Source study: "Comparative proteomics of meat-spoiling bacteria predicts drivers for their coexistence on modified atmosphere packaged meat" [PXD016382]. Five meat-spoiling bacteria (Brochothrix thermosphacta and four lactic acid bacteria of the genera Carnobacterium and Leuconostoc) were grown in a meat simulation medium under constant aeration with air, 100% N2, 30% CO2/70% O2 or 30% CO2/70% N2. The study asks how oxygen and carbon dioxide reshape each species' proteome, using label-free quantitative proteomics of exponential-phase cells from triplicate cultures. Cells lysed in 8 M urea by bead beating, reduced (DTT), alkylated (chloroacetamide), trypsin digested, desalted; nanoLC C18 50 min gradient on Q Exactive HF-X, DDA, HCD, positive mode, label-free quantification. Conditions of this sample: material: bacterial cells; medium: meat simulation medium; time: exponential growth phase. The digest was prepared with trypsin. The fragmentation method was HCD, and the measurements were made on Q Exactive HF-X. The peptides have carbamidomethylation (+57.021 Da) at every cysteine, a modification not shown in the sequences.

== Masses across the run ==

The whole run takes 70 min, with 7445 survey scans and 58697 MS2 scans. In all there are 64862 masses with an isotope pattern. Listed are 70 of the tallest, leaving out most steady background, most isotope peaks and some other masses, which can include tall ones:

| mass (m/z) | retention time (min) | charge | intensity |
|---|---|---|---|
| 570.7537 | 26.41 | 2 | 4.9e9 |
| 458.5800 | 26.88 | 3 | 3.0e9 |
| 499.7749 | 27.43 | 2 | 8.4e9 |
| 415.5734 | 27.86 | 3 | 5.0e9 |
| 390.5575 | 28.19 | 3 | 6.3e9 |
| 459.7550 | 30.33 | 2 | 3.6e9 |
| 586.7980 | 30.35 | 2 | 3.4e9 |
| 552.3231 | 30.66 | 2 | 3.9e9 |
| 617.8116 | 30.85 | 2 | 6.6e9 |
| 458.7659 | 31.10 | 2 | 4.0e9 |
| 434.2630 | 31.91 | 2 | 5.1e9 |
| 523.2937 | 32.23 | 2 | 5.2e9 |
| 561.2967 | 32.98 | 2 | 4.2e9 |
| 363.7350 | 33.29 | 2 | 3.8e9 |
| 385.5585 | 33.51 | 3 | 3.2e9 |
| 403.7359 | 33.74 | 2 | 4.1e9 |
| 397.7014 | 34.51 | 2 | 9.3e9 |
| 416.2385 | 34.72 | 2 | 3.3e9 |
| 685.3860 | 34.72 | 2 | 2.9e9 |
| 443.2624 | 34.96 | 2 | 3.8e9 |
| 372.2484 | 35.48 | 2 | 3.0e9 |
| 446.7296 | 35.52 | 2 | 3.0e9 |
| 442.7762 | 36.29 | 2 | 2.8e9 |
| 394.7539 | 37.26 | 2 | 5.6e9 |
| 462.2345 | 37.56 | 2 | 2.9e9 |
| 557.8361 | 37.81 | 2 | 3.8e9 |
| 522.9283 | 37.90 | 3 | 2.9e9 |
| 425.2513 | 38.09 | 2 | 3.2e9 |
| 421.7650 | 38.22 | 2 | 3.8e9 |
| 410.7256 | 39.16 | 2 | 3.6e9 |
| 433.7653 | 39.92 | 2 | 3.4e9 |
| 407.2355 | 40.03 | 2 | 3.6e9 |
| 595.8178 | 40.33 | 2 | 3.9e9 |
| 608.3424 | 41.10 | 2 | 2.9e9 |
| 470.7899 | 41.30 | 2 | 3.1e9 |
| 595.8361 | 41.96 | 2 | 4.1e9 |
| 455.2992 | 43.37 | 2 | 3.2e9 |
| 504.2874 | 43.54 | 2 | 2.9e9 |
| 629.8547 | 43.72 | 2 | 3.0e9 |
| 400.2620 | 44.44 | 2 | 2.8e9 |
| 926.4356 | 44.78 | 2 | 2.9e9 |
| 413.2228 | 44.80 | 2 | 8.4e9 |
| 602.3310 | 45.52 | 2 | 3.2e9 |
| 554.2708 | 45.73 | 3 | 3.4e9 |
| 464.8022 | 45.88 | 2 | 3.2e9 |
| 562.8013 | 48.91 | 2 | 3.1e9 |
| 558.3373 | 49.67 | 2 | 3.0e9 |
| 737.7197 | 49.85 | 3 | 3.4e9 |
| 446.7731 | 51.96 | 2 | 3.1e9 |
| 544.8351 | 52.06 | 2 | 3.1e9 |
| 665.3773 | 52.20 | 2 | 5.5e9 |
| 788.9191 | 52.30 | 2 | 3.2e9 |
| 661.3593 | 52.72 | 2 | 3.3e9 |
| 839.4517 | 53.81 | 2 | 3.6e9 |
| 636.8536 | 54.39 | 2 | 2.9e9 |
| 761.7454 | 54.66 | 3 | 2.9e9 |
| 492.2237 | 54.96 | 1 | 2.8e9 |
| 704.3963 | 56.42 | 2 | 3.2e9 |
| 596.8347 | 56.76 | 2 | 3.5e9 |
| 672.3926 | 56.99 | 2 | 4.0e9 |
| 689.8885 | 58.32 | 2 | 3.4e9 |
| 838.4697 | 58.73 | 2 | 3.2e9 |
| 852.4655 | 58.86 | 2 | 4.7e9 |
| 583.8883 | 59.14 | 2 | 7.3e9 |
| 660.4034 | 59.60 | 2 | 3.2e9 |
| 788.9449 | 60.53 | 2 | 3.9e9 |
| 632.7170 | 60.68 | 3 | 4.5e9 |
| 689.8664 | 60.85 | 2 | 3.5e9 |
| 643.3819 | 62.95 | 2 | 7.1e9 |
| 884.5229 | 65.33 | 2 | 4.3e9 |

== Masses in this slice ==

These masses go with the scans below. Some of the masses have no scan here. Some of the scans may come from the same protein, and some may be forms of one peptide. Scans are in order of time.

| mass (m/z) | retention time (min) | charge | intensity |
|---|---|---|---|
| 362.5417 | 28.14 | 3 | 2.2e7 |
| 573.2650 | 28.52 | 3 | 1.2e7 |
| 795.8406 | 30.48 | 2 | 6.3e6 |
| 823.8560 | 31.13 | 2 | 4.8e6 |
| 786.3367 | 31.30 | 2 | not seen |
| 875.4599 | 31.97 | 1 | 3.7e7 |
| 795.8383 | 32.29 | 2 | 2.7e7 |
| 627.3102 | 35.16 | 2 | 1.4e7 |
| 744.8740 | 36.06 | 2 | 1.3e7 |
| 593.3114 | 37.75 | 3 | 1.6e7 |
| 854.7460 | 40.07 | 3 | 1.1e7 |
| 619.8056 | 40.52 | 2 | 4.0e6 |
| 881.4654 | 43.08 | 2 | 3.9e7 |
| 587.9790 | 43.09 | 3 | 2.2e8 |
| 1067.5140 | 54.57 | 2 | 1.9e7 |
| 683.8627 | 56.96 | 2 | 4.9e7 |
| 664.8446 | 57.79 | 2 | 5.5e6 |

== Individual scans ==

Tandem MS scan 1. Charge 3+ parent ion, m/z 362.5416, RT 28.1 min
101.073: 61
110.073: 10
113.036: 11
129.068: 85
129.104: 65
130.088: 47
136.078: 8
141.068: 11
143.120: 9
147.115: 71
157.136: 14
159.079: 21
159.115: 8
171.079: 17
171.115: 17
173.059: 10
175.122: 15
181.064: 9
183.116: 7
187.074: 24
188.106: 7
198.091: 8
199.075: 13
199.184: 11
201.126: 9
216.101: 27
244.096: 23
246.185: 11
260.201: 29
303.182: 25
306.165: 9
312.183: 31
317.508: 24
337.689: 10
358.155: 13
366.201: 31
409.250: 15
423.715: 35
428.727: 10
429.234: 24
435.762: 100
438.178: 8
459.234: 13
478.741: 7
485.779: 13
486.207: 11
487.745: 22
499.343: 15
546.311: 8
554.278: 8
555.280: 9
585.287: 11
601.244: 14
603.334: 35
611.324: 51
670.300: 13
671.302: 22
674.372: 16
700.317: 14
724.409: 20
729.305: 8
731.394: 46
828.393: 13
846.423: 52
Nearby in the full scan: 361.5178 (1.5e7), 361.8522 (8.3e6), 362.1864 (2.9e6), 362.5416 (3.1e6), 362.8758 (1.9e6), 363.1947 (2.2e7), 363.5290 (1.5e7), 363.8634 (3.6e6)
Matched peaks:
m/z 130.088: y1-NH3
m/z 147.115: y1
m/z 188.106: a2
m/z 198.091: b2-H2O
m/z 199.075: b2-NH3
m/z 216.101: b2
m/z 260.201: y2
m/z 435.762: y7²⁺
First choice: TNPERVELK (likely); else NTPDRLELK (unlikely)
Another sequence also explains some of the peaks.
Source protein: Large ribosomal subunit protein bL33 (rpmG, A0A1D2L7K7), if the peptide is right

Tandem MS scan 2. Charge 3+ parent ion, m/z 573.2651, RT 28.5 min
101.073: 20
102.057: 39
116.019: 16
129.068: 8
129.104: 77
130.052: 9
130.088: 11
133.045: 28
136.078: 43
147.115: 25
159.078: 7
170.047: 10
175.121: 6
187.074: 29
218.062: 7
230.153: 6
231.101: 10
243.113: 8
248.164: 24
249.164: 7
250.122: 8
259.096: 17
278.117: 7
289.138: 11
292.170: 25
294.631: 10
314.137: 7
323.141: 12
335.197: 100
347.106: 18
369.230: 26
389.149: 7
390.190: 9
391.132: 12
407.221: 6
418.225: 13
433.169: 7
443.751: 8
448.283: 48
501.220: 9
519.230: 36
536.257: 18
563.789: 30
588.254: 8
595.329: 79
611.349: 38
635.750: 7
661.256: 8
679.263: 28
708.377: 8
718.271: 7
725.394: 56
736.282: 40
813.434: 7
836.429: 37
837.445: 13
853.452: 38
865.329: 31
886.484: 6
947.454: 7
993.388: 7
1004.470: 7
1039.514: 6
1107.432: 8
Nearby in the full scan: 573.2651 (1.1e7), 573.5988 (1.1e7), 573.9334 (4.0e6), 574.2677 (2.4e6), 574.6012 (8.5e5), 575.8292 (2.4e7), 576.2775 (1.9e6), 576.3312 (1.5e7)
Matched peaks:
m/z 101.073: Q immonium
m/z 102.057: E immonium
m/z 129.104: y1-H2O
m/z 130.088: y1-NH3
m/z 133.045: C(cam) immonium
m/z 136.078: Y immonium
m/z 147.115: y1
m/z 159.078: int(GE-CO)
m/z 187.074: int(GE)
m/z 218.062: int(CG)
m/z 230.153: y2-H2O
m/z 231.101: int(TE)
m/z 243.113: int(QN)
m/z 248.164: y2
m/z 250.122: int(NY-CO)
m/z 278.117: int(NY)
m/z 289.138: b2
m/z 335.197: y3
m/z 347.106: int(ECG)
m/z 390.190: b3
m/z 391.132: int(CTE)
m/z 418.225: y7-H2O²⁺
m/z 433.169: b7²⁺
m/z 448.283: y4
m/z 501.220: b4-H2O
m/z 519.230: b4
m/z 611.349: y5
m/z 635.750: b10²⁺
m/z 661.256: b5-H2O
m/z 679.263: b5
m/z 718.271: b6-H2O
m/z 725.394: y6
m/z 736.282: b6
m/z 836.429: y7-NH3
m/z 853.452: y7
m/z 865.329: b7
m/z 993.388: b8
m/z 1039.514: y9
m/z 1107.432: b9
First choice: KCTECGEQNYISTK (confident)
Source protein: Large ribosomal subunit protein bL33 (rpmG, A0A1D2L7K7)

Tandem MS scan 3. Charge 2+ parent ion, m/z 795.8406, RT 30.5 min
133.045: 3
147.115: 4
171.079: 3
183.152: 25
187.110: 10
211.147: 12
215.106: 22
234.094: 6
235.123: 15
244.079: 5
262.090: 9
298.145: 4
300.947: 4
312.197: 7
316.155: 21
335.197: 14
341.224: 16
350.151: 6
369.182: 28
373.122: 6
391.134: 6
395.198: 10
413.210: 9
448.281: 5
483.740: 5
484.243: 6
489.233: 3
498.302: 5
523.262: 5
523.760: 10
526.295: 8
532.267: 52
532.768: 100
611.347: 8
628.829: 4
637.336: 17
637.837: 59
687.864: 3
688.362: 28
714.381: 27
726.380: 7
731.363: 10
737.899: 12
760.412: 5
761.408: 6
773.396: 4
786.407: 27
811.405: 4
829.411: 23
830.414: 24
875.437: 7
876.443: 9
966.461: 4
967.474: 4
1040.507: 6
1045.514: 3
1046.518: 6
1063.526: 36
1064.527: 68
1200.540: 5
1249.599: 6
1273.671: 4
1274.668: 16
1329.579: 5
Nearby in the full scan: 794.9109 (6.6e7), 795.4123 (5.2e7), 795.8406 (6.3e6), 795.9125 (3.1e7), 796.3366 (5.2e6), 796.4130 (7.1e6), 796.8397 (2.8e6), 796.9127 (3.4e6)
Relative to scan 2, the neutral mass is about 127.11 Da lighter. Shared peaks include scan 2's y1, y3, y4 and y5.
Matched peaks:
m/z 133.045: a1
m/z 147.115: y1
m/z 234.094: a2
m/z 244.079: b2-H2O
m/z 262.090: b2
m/z 335.197: y3
m/z 373.122: b3-H2O
m/z 391.134: b3
m/z 448.281: y4
m/z 611.347: y5
m/z 726.380: y6
m/z 966.461: y8-NH3
m/z 1040.507: y9
m/z 1200.540: y10
m/z 1329.579: y11
First choice: CTECGEQN(deam)YISTK (probable)
Source protein: Large ribosomal subunit protein bL33 (rpmG, A0A1D2L7K7)

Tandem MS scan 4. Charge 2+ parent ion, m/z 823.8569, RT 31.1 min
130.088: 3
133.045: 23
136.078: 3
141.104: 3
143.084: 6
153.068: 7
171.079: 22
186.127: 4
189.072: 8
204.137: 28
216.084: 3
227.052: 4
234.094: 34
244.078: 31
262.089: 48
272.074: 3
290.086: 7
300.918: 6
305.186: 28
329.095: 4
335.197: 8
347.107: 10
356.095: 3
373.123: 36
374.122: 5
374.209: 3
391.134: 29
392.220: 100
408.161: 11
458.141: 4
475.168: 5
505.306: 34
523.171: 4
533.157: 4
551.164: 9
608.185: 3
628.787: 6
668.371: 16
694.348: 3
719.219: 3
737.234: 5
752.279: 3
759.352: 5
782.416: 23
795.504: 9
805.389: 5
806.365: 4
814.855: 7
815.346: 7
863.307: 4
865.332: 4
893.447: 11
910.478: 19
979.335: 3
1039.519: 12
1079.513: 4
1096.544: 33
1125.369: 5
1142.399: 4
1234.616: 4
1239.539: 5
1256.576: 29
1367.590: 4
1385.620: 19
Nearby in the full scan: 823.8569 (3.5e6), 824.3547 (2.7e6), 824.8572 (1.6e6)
Matched peaks: no ion series assigned
First choice: unidentified

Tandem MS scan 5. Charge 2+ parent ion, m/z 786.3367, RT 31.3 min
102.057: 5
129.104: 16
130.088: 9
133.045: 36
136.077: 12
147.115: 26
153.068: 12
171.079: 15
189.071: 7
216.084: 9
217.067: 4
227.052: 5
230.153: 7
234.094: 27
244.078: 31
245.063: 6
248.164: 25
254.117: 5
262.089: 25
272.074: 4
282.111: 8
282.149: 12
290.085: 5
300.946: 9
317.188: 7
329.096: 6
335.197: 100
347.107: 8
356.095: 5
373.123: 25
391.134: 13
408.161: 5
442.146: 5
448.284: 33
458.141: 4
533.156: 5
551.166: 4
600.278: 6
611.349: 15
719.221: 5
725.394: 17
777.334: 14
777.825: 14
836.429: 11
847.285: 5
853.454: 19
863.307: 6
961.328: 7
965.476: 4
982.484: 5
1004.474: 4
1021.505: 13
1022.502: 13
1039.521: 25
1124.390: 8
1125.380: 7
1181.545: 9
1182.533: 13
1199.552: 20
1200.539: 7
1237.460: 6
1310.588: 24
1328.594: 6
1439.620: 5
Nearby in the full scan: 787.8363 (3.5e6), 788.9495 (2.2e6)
Compared with scan 3, the neutral mass is about 19.01 Da lighter. The peaks in common include that scan's b2, y1, y3, y4 and y5. Moved by the same mass: scan 3's y11 to 1310.588.
Matched peaks:
m/z 102.057: E immonium
m/z 129.104: y1-H2O
m/z 130.088: y1-NH3
m/z 133.045: a1
m/z 136.077: Y immonium
m/z 147.115: y1
m/z 230.153: y2-H2O
m/z 234.094: a2
m/z 244.078: b2-H2O
m/z 248.164: y2
m/z 262.089: b2
m/z 272.074: int(E(-h2o)C)
m/z 317.188: y3-H2O
m/z 329.096: int(E(-h2o)CG)
m/z 335.197: y3
m/z 347.107: int(CGE)
m/z 373.123: b3
m/z 448.284: y4
m/z 458.141: int(E(-h2o)CGE)
m/z 533.156: b4
m/z 600.278: y10²⁺
m/z 611.349: y5
m/z 719.221: b6
m/z 725.394: y6
m/z 777.334: precursor-H2O²⁺
m/z 777.825: precursor-NH3²⁺
m/z 836.429: y7-NH3
m/z 847.285: b7
m/z 853.454: y7
m/z 961.328: b8
m/z 965.476: y8-NH3
m/z 1021.505: y9-H2O
m/z 1022.502: y9-NH3
m/z 1039.521: y9
m/z 1124.390: b9
m/z 1181.545: y10-H2O
m/z 1182.533: y10-NH3
m/z 1199.552: y10
m/z 1310.588: y11
First choice: CTE(-h2o)CGEQNYISTK (likely); else CT(-h2o)ECGEQNYISTK (unlikely)
The peaks do not settle the modification site.
Source protein: Large ribosomal subunit protein bL33 (rpmG, A0A1D2L7K7)

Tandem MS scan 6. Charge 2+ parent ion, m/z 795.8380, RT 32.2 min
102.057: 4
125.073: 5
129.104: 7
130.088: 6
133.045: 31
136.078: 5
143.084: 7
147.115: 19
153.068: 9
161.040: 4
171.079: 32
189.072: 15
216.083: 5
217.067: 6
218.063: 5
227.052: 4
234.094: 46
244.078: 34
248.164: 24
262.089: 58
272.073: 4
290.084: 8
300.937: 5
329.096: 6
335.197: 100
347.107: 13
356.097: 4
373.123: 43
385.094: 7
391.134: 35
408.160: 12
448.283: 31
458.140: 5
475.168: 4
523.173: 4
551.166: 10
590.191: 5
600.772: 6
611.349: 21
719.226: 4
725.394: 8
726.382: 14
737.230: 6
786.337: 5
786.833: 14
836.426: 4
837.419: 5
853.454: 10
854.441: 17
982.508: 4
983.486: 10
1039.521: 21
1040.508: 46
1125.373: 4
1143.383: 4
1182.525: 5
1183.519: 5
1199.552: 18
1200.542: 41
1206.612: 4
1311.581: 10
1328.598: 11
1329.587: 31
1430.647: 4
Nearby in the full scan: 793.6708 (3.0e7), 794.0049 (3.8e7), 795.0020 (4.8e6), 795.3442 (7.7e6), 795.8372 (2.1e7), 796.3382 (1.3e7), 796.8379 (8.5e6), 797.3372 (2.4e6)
The same precursor as scan 3, but 2 min later. The peaks in common include scan 3's y1, y3, y4, y5, y6, y9, y10 and y11.
Matched peaks:
m/z 102.057: E immonium
m/z 129.104: y1-H2O
m/z 130.088: y1-NH3
m/z 133.045: a1
m/z 136.078: Y immonium
m/z 147.115: y1
m/z 218.063: int(CG)
m/z 234.094: a2
m/z 244.078: b2-H2O
m/z 248.164: y2
m/z 262.089: b2
m/z 272.073: int(EC-H2O)
m/z 290.084: int(EC)
m/z 329.096: int(ECG-H2O)
m/z 335.197: y3
m/z 347.107: int(ECG)
m/z 373.123: b3-H2O
m/z 391.134: b3
m/z 448.283: y4
m/z 475.168: int(CGEQ)
m/z 523.173: a4
m/z 551.166: b4
m/z 600.772: y10²⁺
m/z 611.349: y5
m/z 719.226: b6-H2O
m/z 726.382: y6
m/z 737.230: b6
m/z 786.833: precursor-H2O²⁺
m/z 836.426: y7-H2O
m/z 837.419: y7-NH3
m/z 854.441: y7
m/z 983.486: y8
m/z 1040.508: y9
m/z 1125.373: b9-H2O
m/z 1143.383: b9
m/z 1182.525: y10-H2O
m/z 1183.519: y10-NH3
m/z 1200.542: y10
m/z 1311.581: y11-H2O
m/z 1329.587: y11
First choice: CTECGEQN(deam)YISTK (probable); else CTECGEQ(deam)NYISTK (unlikely)
The peaks do not settle the modification site.
Source protein: Large ribosomal subunit protein bL33 (rpmG, A0A1D2L7K7)

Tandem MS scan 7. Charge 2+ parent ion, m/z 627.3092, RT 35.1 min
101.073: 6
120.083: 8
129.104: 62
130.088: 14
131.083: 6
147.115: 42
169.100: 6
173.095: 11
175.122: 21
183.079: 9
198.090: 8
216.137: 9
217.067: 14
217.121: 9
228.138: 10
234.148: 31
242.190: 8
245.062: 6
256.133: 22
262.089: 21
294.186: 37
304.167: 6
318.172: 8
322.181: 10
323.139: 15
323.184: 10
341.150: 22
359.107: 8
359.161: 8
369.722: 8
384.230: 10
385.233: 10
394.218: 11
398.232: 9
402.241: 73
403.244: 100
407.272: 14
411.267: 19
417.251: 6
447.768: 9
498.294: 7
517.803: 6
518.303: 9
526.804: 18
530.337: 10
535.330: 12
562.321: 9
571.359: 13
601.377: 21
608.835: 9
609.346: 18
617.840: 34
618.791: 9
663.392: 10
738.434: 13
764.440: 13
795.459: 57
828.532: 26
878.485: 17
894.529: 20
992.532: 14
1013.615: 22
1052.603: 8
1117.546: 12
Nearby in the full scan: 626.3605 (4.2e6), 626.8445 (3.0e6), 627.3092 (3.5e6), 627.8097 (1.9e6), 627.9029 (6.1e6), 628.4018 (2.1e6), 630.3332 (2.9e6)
Matched peaks:
m/z 101.073: Q immonium
m/z 120.083: F immonium
m/z 129.104: y1-H2O
m/z 130.088: y1-NH3
m/z 147.115: y1
m/z 198.090: b2-CH4SO
m/z 245.062: b2-NH3
m/z 262.089: b2
m/z 294.186: y2
m/z 359.107: b3-NH3
m/z 407.272: y3
m/z 518.303: y4-NH3
m/z 535.330: y4
m/z 618.791: precursor-NH3²⁺
m/z 663.392: y5
m/z 764.440: y6
m/z 878.485: y7
m/z 992.532: y8
First choice: M(ox)NNNTQQLFK (confident)
Source protein: Peptidase M28 (CNY62_08980, A0A1D2K8P4)
Likely interfering peptide: EAGTVGHALLER (2+), giving y1 175.122, y2 304.167, b4 359.161, y3 417.251, y4 530.337, y5 601.377, y6 738.434, y7 795.459, y8 894.529, y10 1052.603

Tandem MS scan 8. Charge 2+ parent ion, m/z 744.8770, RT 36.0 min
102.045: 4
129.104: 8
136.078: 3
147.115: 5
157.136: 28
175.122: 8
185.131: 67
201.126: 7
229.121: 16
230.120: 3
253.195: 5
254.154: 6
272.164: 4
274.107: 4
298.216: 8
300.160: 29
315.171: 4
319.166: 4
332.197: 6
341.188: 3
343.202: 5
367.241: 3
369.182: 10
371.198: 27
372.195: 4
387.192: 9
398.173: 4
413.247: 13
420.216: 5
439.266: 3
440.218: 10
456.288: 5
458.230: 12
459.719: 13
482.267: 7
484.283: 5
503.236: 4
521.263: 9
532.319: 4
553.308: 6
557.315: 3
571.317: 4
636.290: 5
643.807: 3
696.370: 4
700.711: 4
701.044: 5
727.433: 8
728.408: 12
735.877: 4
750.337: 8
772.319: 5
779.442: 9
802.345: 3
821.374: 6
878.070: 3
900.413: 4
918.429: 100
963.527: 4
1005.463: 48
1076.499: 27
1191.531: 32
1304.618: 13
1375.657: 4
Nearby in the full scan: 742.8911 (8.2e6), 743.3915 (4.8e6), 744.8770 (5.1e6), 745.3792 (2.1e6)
Matched peaks:
m/z 129.104: y1-H2O
m/z 147.115: y1
m/z 157.136: a2
m/z 185.131: b2
m/z 201.126: int(LD-CO)
m/z 229.121: int(LD)
m/z 274.107: int(DAS)
m/z 298.216: b3
m/z 300.160: int(ALD)
m/z 319.166: y3
m/z 371.198: int(ALDA)
m/z 387.192: int(LDAS)
m/z 398.173: int(PAND)
m/z 413.247: b4
m/z 420.216: y4
m/z 456.288: a5
m/z 459.719: y9²⁺
m/z 484.283: b5
m/z 503.236: y10²⁺
m/z 521.263: y5
m/z 553.308: b6-H2O
m/z 571.317: b6
m/z 636.290: y6
m/z 643.807: y13-H2O²⁺
m/z 750.337: y7
m/z 821.374: y8
m/z 900.413: y9-H2O
m/z 918.429: y9
m/z 1005.463: y10
m/z 1076.499: y11
m/z 1191.531: y12
m/z 1304.618: y13
m/z 1375.657: y14
First choice: IALDASPANDTTGDK (confident)
Source protein: Peptidase M28 (CNY62_08980, A0A1D2K8P4)

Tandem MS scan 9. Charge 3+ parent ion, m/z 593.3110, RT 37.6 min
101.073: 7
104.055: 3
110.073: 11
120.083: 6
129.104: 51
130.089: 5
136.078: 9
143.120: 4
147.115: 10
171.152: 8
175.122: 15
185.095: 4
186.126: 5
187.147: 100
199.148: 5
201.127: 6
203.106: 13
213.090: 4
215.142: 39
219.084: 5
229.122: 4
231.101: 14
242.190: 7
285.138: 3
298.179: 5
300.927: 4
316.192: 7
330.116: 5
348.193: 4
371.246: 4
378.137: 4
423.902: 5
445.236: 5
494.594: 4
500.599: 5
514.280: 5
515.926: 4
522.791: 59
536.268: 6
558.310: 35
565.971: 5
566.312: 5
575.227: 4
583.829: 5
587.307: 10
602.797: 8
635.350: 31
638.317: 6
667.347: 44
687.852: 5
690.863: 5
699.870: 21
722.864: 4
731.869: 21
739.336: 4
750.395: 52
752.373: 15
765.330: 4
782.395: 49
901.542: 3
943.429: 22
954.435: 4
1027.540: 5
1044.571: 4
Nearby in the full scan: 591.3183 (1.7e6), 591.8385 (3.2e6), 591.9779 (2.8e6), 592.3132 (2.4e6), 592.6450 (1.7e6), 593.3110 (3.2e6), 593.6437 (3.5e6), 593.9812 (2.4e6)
Matched peaks:
m/z 104.055: M immonium
m/z 120.083: F immonium
m/z 175.122: y1
m/z 185.095: int(PS)
m/z 186.126: y3²⁺
m/z 187.147: a2
m/z 203.106: int(TE-CO)
m/z 213.090: int(TE-H2O)
m/z 215.142: b2
m/z 219.084: int(M(ox)A)
m/z 231.101: int(TE)
m/z 298.179: b3-H2O
m/z 316.192: b3
m/z 371.246: y3
m/z 378.137: int(TEM(ox))
m/z 445.236: b4
m/z 514.280: y9-NH3²⁺
m/z 522.791: y9²⁺
m/z 558.310: y10²⁺
m/z 587.307: precursor-H2O³⁺
m/z 635.350: y12-CH4SO²⁺
m/z 667.347: y12²⁺
m/z 699.870: y13-CH4SO²⁺
m/z 722.864: y13-H2O²⁺
m/z 731.869: y13²⁺
m/z 750.395: y14-CH4SO²⁺
m/z 782.395: y14²⁺
m/z 1027.540: y9-NH3
m/z 1044.571: y9
First choice: TLTEM(ox)AAPSGFERPVR (probable)
Source protein: Peptidase M28 (CNY62_08980, A0A1D2K8P4)

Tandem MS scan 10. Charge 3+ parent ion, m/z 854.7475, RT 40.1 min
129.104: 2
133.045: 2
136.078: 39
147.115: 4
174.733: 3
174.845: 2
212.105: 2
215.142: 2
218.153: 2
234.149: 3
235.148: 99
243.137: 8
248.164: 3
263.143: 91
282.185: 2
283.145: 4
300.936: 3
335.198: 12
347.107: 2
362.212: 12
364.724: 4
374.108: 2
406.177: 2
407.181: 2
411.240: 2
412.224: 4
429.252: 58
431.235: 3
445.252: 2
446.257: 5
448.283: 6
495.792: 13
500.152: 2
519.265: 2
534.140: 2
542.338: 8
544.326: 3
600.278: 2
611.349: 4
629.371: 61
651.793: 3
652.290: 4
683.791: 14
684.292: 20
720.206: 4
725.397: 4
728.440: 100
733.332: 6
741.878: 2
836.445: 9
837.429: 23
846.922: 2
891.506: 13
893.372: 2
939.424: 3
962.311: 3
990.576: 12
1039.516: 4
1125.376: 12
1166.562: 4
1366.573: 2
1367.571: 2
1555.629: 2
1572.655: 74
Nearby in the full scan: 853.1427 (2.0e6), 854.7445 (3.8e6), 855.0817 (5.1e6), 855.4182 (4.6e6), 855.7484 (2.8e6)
Compared with scan 3, the neutral mass is about 971.55 Da heavier. Shared peaks include that scan's y1, y3, y4 and y5.
Matched peaks:
m/z 129.104: y1-H2O
m/z 133.045: C(cam) immonium
m/z 136.078: Y immonium
m/z 147.115: y1
m/z 248.164: y2
m/z 335.198: y3
m/z 448.283: y4
m/z 600.278: y10²⁺
m/z 611.349: y5
m/z 725.397: y6
m/z 1039.516: y9
m/z 1572.655: y13-NH3
First choice: M(ox)RVN(deam)ITLKCTECGEQNYISTK (likely); else M(ox)RVNITLKCTECGEQNYISTK selected as M+1 (unlikely)
A deamidated peptide is hard to tell from a heavier isotope of the unmodified one.
Source protein: Large ribosomal subunit protein bL33 (rpmG, A0A1D2L7K7)

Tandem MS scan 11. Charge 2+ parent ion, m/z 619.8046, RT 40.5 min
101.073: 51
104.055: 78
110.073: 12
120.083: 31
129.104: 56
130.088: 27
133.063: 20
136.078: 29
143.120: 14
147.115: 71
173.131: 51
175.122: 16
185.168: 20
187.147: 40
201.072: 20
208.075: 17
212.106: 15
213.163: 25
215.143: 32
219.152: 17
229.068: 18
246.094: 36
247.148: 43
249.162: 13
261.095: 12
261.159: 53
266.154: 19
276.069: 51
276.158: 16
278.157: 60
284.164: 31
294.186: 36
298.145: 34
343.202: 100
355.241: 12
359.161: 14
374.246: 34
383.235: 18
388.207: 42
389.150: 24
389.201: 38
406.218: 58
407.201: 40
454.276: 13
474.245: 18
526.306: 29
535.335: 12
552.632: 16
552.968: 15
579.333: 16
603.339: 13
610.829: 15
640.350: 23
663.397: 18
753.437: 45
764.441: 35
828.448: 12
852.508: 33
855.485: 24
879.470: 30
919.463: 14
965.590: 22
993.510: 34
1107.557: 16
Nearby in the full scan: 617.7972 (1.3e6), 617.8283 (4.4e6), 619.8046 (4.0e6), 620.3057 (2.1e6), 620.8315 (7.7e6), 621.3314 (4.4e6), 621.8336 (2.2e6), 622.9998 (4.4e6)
Against scan 7, this peptide measures about 15.01 Da lighter. The peaks in common include that scan's y1, y2, y4, y5 and y6.
Matched peaks:
m/z 101.073: Q immonium
m/z 104.055: M immonium
m/z 120.083: F immonium
m/z 129.104: y1-H2O
m/z 130.088: y1-NH3
m/z 147.115: y1
m/z 229.068: b2-NH3
m/z 246.094: b2
m/z 294.186: y2
m/z 535.335: y4
m/z 663.397: y5
m/z 764.441: y6
m/z 879.470: y7
m/z 993.510: y8
m/z 1107.557: y9
First choice: MNNN(deam)TQQLFK (probable)
Source protein: Peptidase M28 (CNY62_08980, A0A1D2K8P4)

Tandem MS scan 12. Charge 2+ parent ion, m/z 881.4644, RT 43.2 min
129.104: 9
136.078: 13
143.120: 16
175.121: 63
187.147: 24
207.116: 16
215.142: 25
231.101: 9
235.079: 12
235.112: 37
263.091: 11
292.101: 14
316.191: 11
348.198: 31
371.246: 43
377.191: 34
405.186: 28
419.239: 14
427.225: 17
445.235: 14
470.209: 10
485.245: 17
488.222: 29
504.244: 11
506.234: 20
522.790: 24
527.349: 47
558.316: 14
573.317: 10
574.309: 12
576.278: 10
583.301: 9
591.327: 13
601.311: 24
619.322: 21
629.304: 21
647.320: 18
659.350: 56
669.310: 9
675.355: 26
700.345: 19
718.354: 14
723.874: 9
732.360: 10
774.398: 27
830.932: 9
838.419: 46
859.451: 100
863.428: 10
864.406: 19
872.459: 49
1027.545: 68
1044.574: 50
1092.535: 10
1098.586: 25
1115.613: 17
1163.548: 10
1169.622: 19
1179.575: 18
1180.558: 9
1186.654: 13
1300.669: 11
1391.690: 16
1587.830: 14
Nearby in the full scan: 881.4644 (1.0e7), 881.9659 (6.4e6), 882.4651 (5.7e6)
Relative to scan 9, this peptide measures about 16.00 Da lighter. Shared peaks include scan 9's b2, b3, b4, y1, y3, y9 and y9²⁺. Moved by the same mass, divided by the ion's charge: that scan's y12²⁺ to 659.350, y13²⁺ to 723.874, y14²⁺ to 774.398.
Matched peaks:
m/z 175.121: y1
m/z 187.147: a2
m/z 215.142: b2
m/z 231.101: int(TE)
m/z 316.191: b3
m/z 371.246: y3
m/z 427.225: b4-H2O
m/z 445.235: b4
m/z 522.790: y9²⁺
m/z 527.349: y4
m/z 576.278: b5
m/z 619.322: a6
m/z 629.304: b6-H2O
m/z 647.320: b6
m/z 659.350: y12²⁺
m/z 700.345: b7-H2O
m/z 718.354: b7
m/z 723.874: y13²⁺
m/z 774.398: y14²⁺
m/z 830.932: y15²⁺
m/z 872.459: precursor-H2O²⁺
m/z 1027.545: y9-NH3
m/z 1044.574: y9
m/z 1098.586: y10-NH3
m/z 1115.613: y10
m/z 1169.622: y11-NH3
m/z 1186.654: y11
m/z 1300.669: y12-NH3
m/z 1391.690: b13
First choice: TLTEMAAPSGFERPVR (confident)
Source protein: Peptidase M28 (CNY62_08980, A0A1D2K8P4)

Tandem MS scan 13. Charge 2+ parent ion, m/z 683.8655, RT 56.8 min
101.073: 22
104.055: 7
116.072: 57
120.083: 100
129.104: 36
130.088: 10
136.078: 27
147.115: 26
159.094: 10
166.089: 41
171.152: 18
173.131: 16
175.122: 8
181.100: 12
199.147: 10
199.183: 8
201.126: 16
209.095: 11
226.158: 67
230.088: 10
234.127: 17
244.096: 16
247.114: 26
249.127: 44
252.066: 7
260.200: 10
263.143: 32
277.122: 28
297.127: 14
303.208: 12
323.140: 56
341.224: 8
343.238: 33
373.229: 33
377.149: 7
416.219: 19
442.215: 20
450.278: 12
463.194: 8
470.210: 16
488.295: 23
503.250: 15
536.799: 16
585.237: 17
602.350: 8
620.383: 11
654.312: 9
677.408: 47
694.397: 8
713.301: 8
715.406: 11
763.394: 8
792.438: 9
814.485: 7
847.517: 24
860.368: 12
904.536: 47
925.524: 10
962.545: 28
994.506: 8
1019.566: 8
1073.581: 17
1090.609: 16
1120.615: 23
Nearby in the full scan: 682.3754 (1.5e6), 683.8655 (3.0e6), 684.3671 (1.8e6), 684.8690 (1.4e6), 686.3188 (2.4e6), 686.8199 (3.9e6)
Matched peaks:
m/z 101.073: Q immonium
m/z 120.083: F immonium
m/z 129.104: y1-H2O
m/z 130.088: y1-NH3
m/z 147.115: y1
m/z 249.127: a2
m/z 277.122: b2
m/z 303.208: y3
m/z 341.224: int(LGGL)
m/z 450.278: y4
m/z 536.799: y11-H2O²⁺
m/z 620.383: y6
m/z 677.408: y7
m/z 847.517: y9
m/z 962.545: y10
m/z 1073.581: y11-NH3
m/z 1090.609: y11
First choice: FEQDGLGGLFGVK (confident)
Source protein: Peptidase M28 (CNY62_08980, A0A1D2K8P4)
Likely interfering peptide: GHVGATMPGSVLQVLVSPGDK (3+), giving y4 416.219, y5 503.250, b7 654.312, y7 715.406, y8 814.485

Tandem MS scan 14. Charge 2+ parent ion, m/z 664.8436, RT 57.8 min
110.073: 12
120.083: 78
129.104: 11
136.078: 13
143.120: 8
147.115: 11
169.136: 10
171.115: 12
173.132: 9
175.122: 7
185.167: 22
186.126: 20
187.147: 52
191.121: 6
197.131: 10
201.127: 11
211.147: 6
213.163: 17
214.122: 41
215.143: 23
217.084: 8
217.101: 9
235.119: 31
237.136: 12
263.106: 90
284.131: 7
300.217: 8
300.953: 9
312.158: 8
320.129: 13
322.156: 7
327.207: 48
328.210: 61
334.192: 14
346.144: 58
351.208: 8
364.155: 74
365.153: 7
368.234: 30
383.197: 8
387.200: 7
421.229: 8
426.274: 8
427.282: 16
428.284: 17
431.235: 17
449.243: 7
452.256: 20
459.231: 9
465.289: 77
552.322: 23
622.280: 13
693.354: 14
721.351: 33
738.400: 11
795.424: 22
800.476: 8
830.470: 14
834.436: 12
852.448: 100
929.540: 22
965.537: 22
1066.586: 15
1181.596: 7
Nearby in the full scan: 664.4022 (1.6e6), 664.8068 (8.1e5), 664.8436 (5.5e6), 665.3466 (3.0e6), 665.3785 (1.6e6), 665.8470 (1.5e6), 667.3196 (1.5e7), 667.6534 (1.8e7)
Matched peaks:
m/z 110.073: H immonium
m/z 120.083: F immonium
m/z 143.120: int(LG-CO)
m/z 171.115: int(LG)
m/z 187.147: int(TL-CO)
m/z 197.131: int(TL-H2O)
m/z 213.163: y2-H2O
m/z 215.143: int(TL)
m/z 217.084: int(DT)
m/z 237.136: int(HV)
m/z 263.106: b2
m/z 322.156: int(SPH)
m/z 334.192: int(PHV)
m/z 346.144: b3-H2O
m/z 364.155: b3
m/z 368.234: y3
m/z 421.229: int(SPHV)
m/z 459.231: b4-H2O
m/z 465.289: y4
m/z 552.322: y5
m/z 738.400: y6
m/z 795.424: y7
m/z 834.436: y8-H2O
m/z 852.448: y8
m/z 965.537: y9
m/z 1066.586: y10
First choice: FDTLGGWSPHVL (confident)
Source protein: Peptidase M28 (CNY62_08980, A0A1D2K8P4)

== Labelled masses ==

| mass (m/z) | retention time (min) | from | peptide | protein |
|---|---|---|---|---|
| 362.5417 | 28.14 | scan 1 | TNPERVELK (uncertain) | rpmG, if the peptide is right |
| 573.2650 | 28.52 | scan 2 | KCTECGEQNYISTK | rpmG |
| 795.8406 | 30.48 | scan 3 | CTECGEQN(deam)YISTK | rpmG |
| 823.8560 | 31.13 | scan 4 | unknown | - |
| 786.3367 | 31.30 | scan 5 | CTE(-h2o)CGEQNYISTK (site uncertain) | rpmG |
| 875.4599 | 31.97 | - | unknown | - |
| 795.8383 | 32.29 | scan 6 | CTECGEQN(deam)YISTK (site uncertain) | rpmG |
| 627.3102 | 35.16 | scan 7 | M(ox)NNNTQQLFK | Peptidase M28 (A0A1D2K8P4) |
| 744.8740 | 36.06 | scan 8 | IALDASPANDTTGDK | Peptidase M28 (A0A1D2K8P4) |
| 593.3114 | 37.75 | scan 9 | TLTEM(ox)AAPSGFERPVR | Peptidase M28 (A0A1D2K8P4) |
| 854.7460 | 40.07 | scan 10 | M(ox)RVN(deam)ITLKCTECGEQNYISTK (uncertain) | rpmG |
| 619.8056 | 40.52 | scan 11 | MNNN(deam)TQQLFK | Peptidase M28 (A0A1D2K8P4) |
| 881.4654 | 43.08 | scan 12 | TLTEMAAPSGFERPVR | Peptidase M28 (A0A1D2K8P4) |
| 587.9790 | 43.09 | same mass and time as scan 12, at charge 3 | TLTEMAAPSGFERPVR | Peptidase M28 (A0A1D2K8P4) |
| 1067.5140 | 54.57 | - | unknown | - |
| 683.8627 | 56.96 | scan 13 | FEQDGLGGLFGVK | Peptidase M28 (A0A1D2K8P4) |
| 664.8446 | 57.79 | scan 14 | FDTLGGWSPHVL | Peptidase M28 (A0A1D2K8P4) |

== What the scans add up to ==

- Scans 2, 3, 5, 6 and 10: 3 peptides of Large ribosomal subunit protein bL33 (rpmG, A0A1D2L7K7). These scans cover residues 1-21 of its 49 residues. Scan 1 may belong here too.
- Scans 7, 8, 9, 11, 12, 13 and 14: 5 peptides of Peptidase M28 (CNY62_08980, A0A1D2K8P4). These scans cover residues 1-26, 40-52, 84-95 and 232-246 of its 357 residues.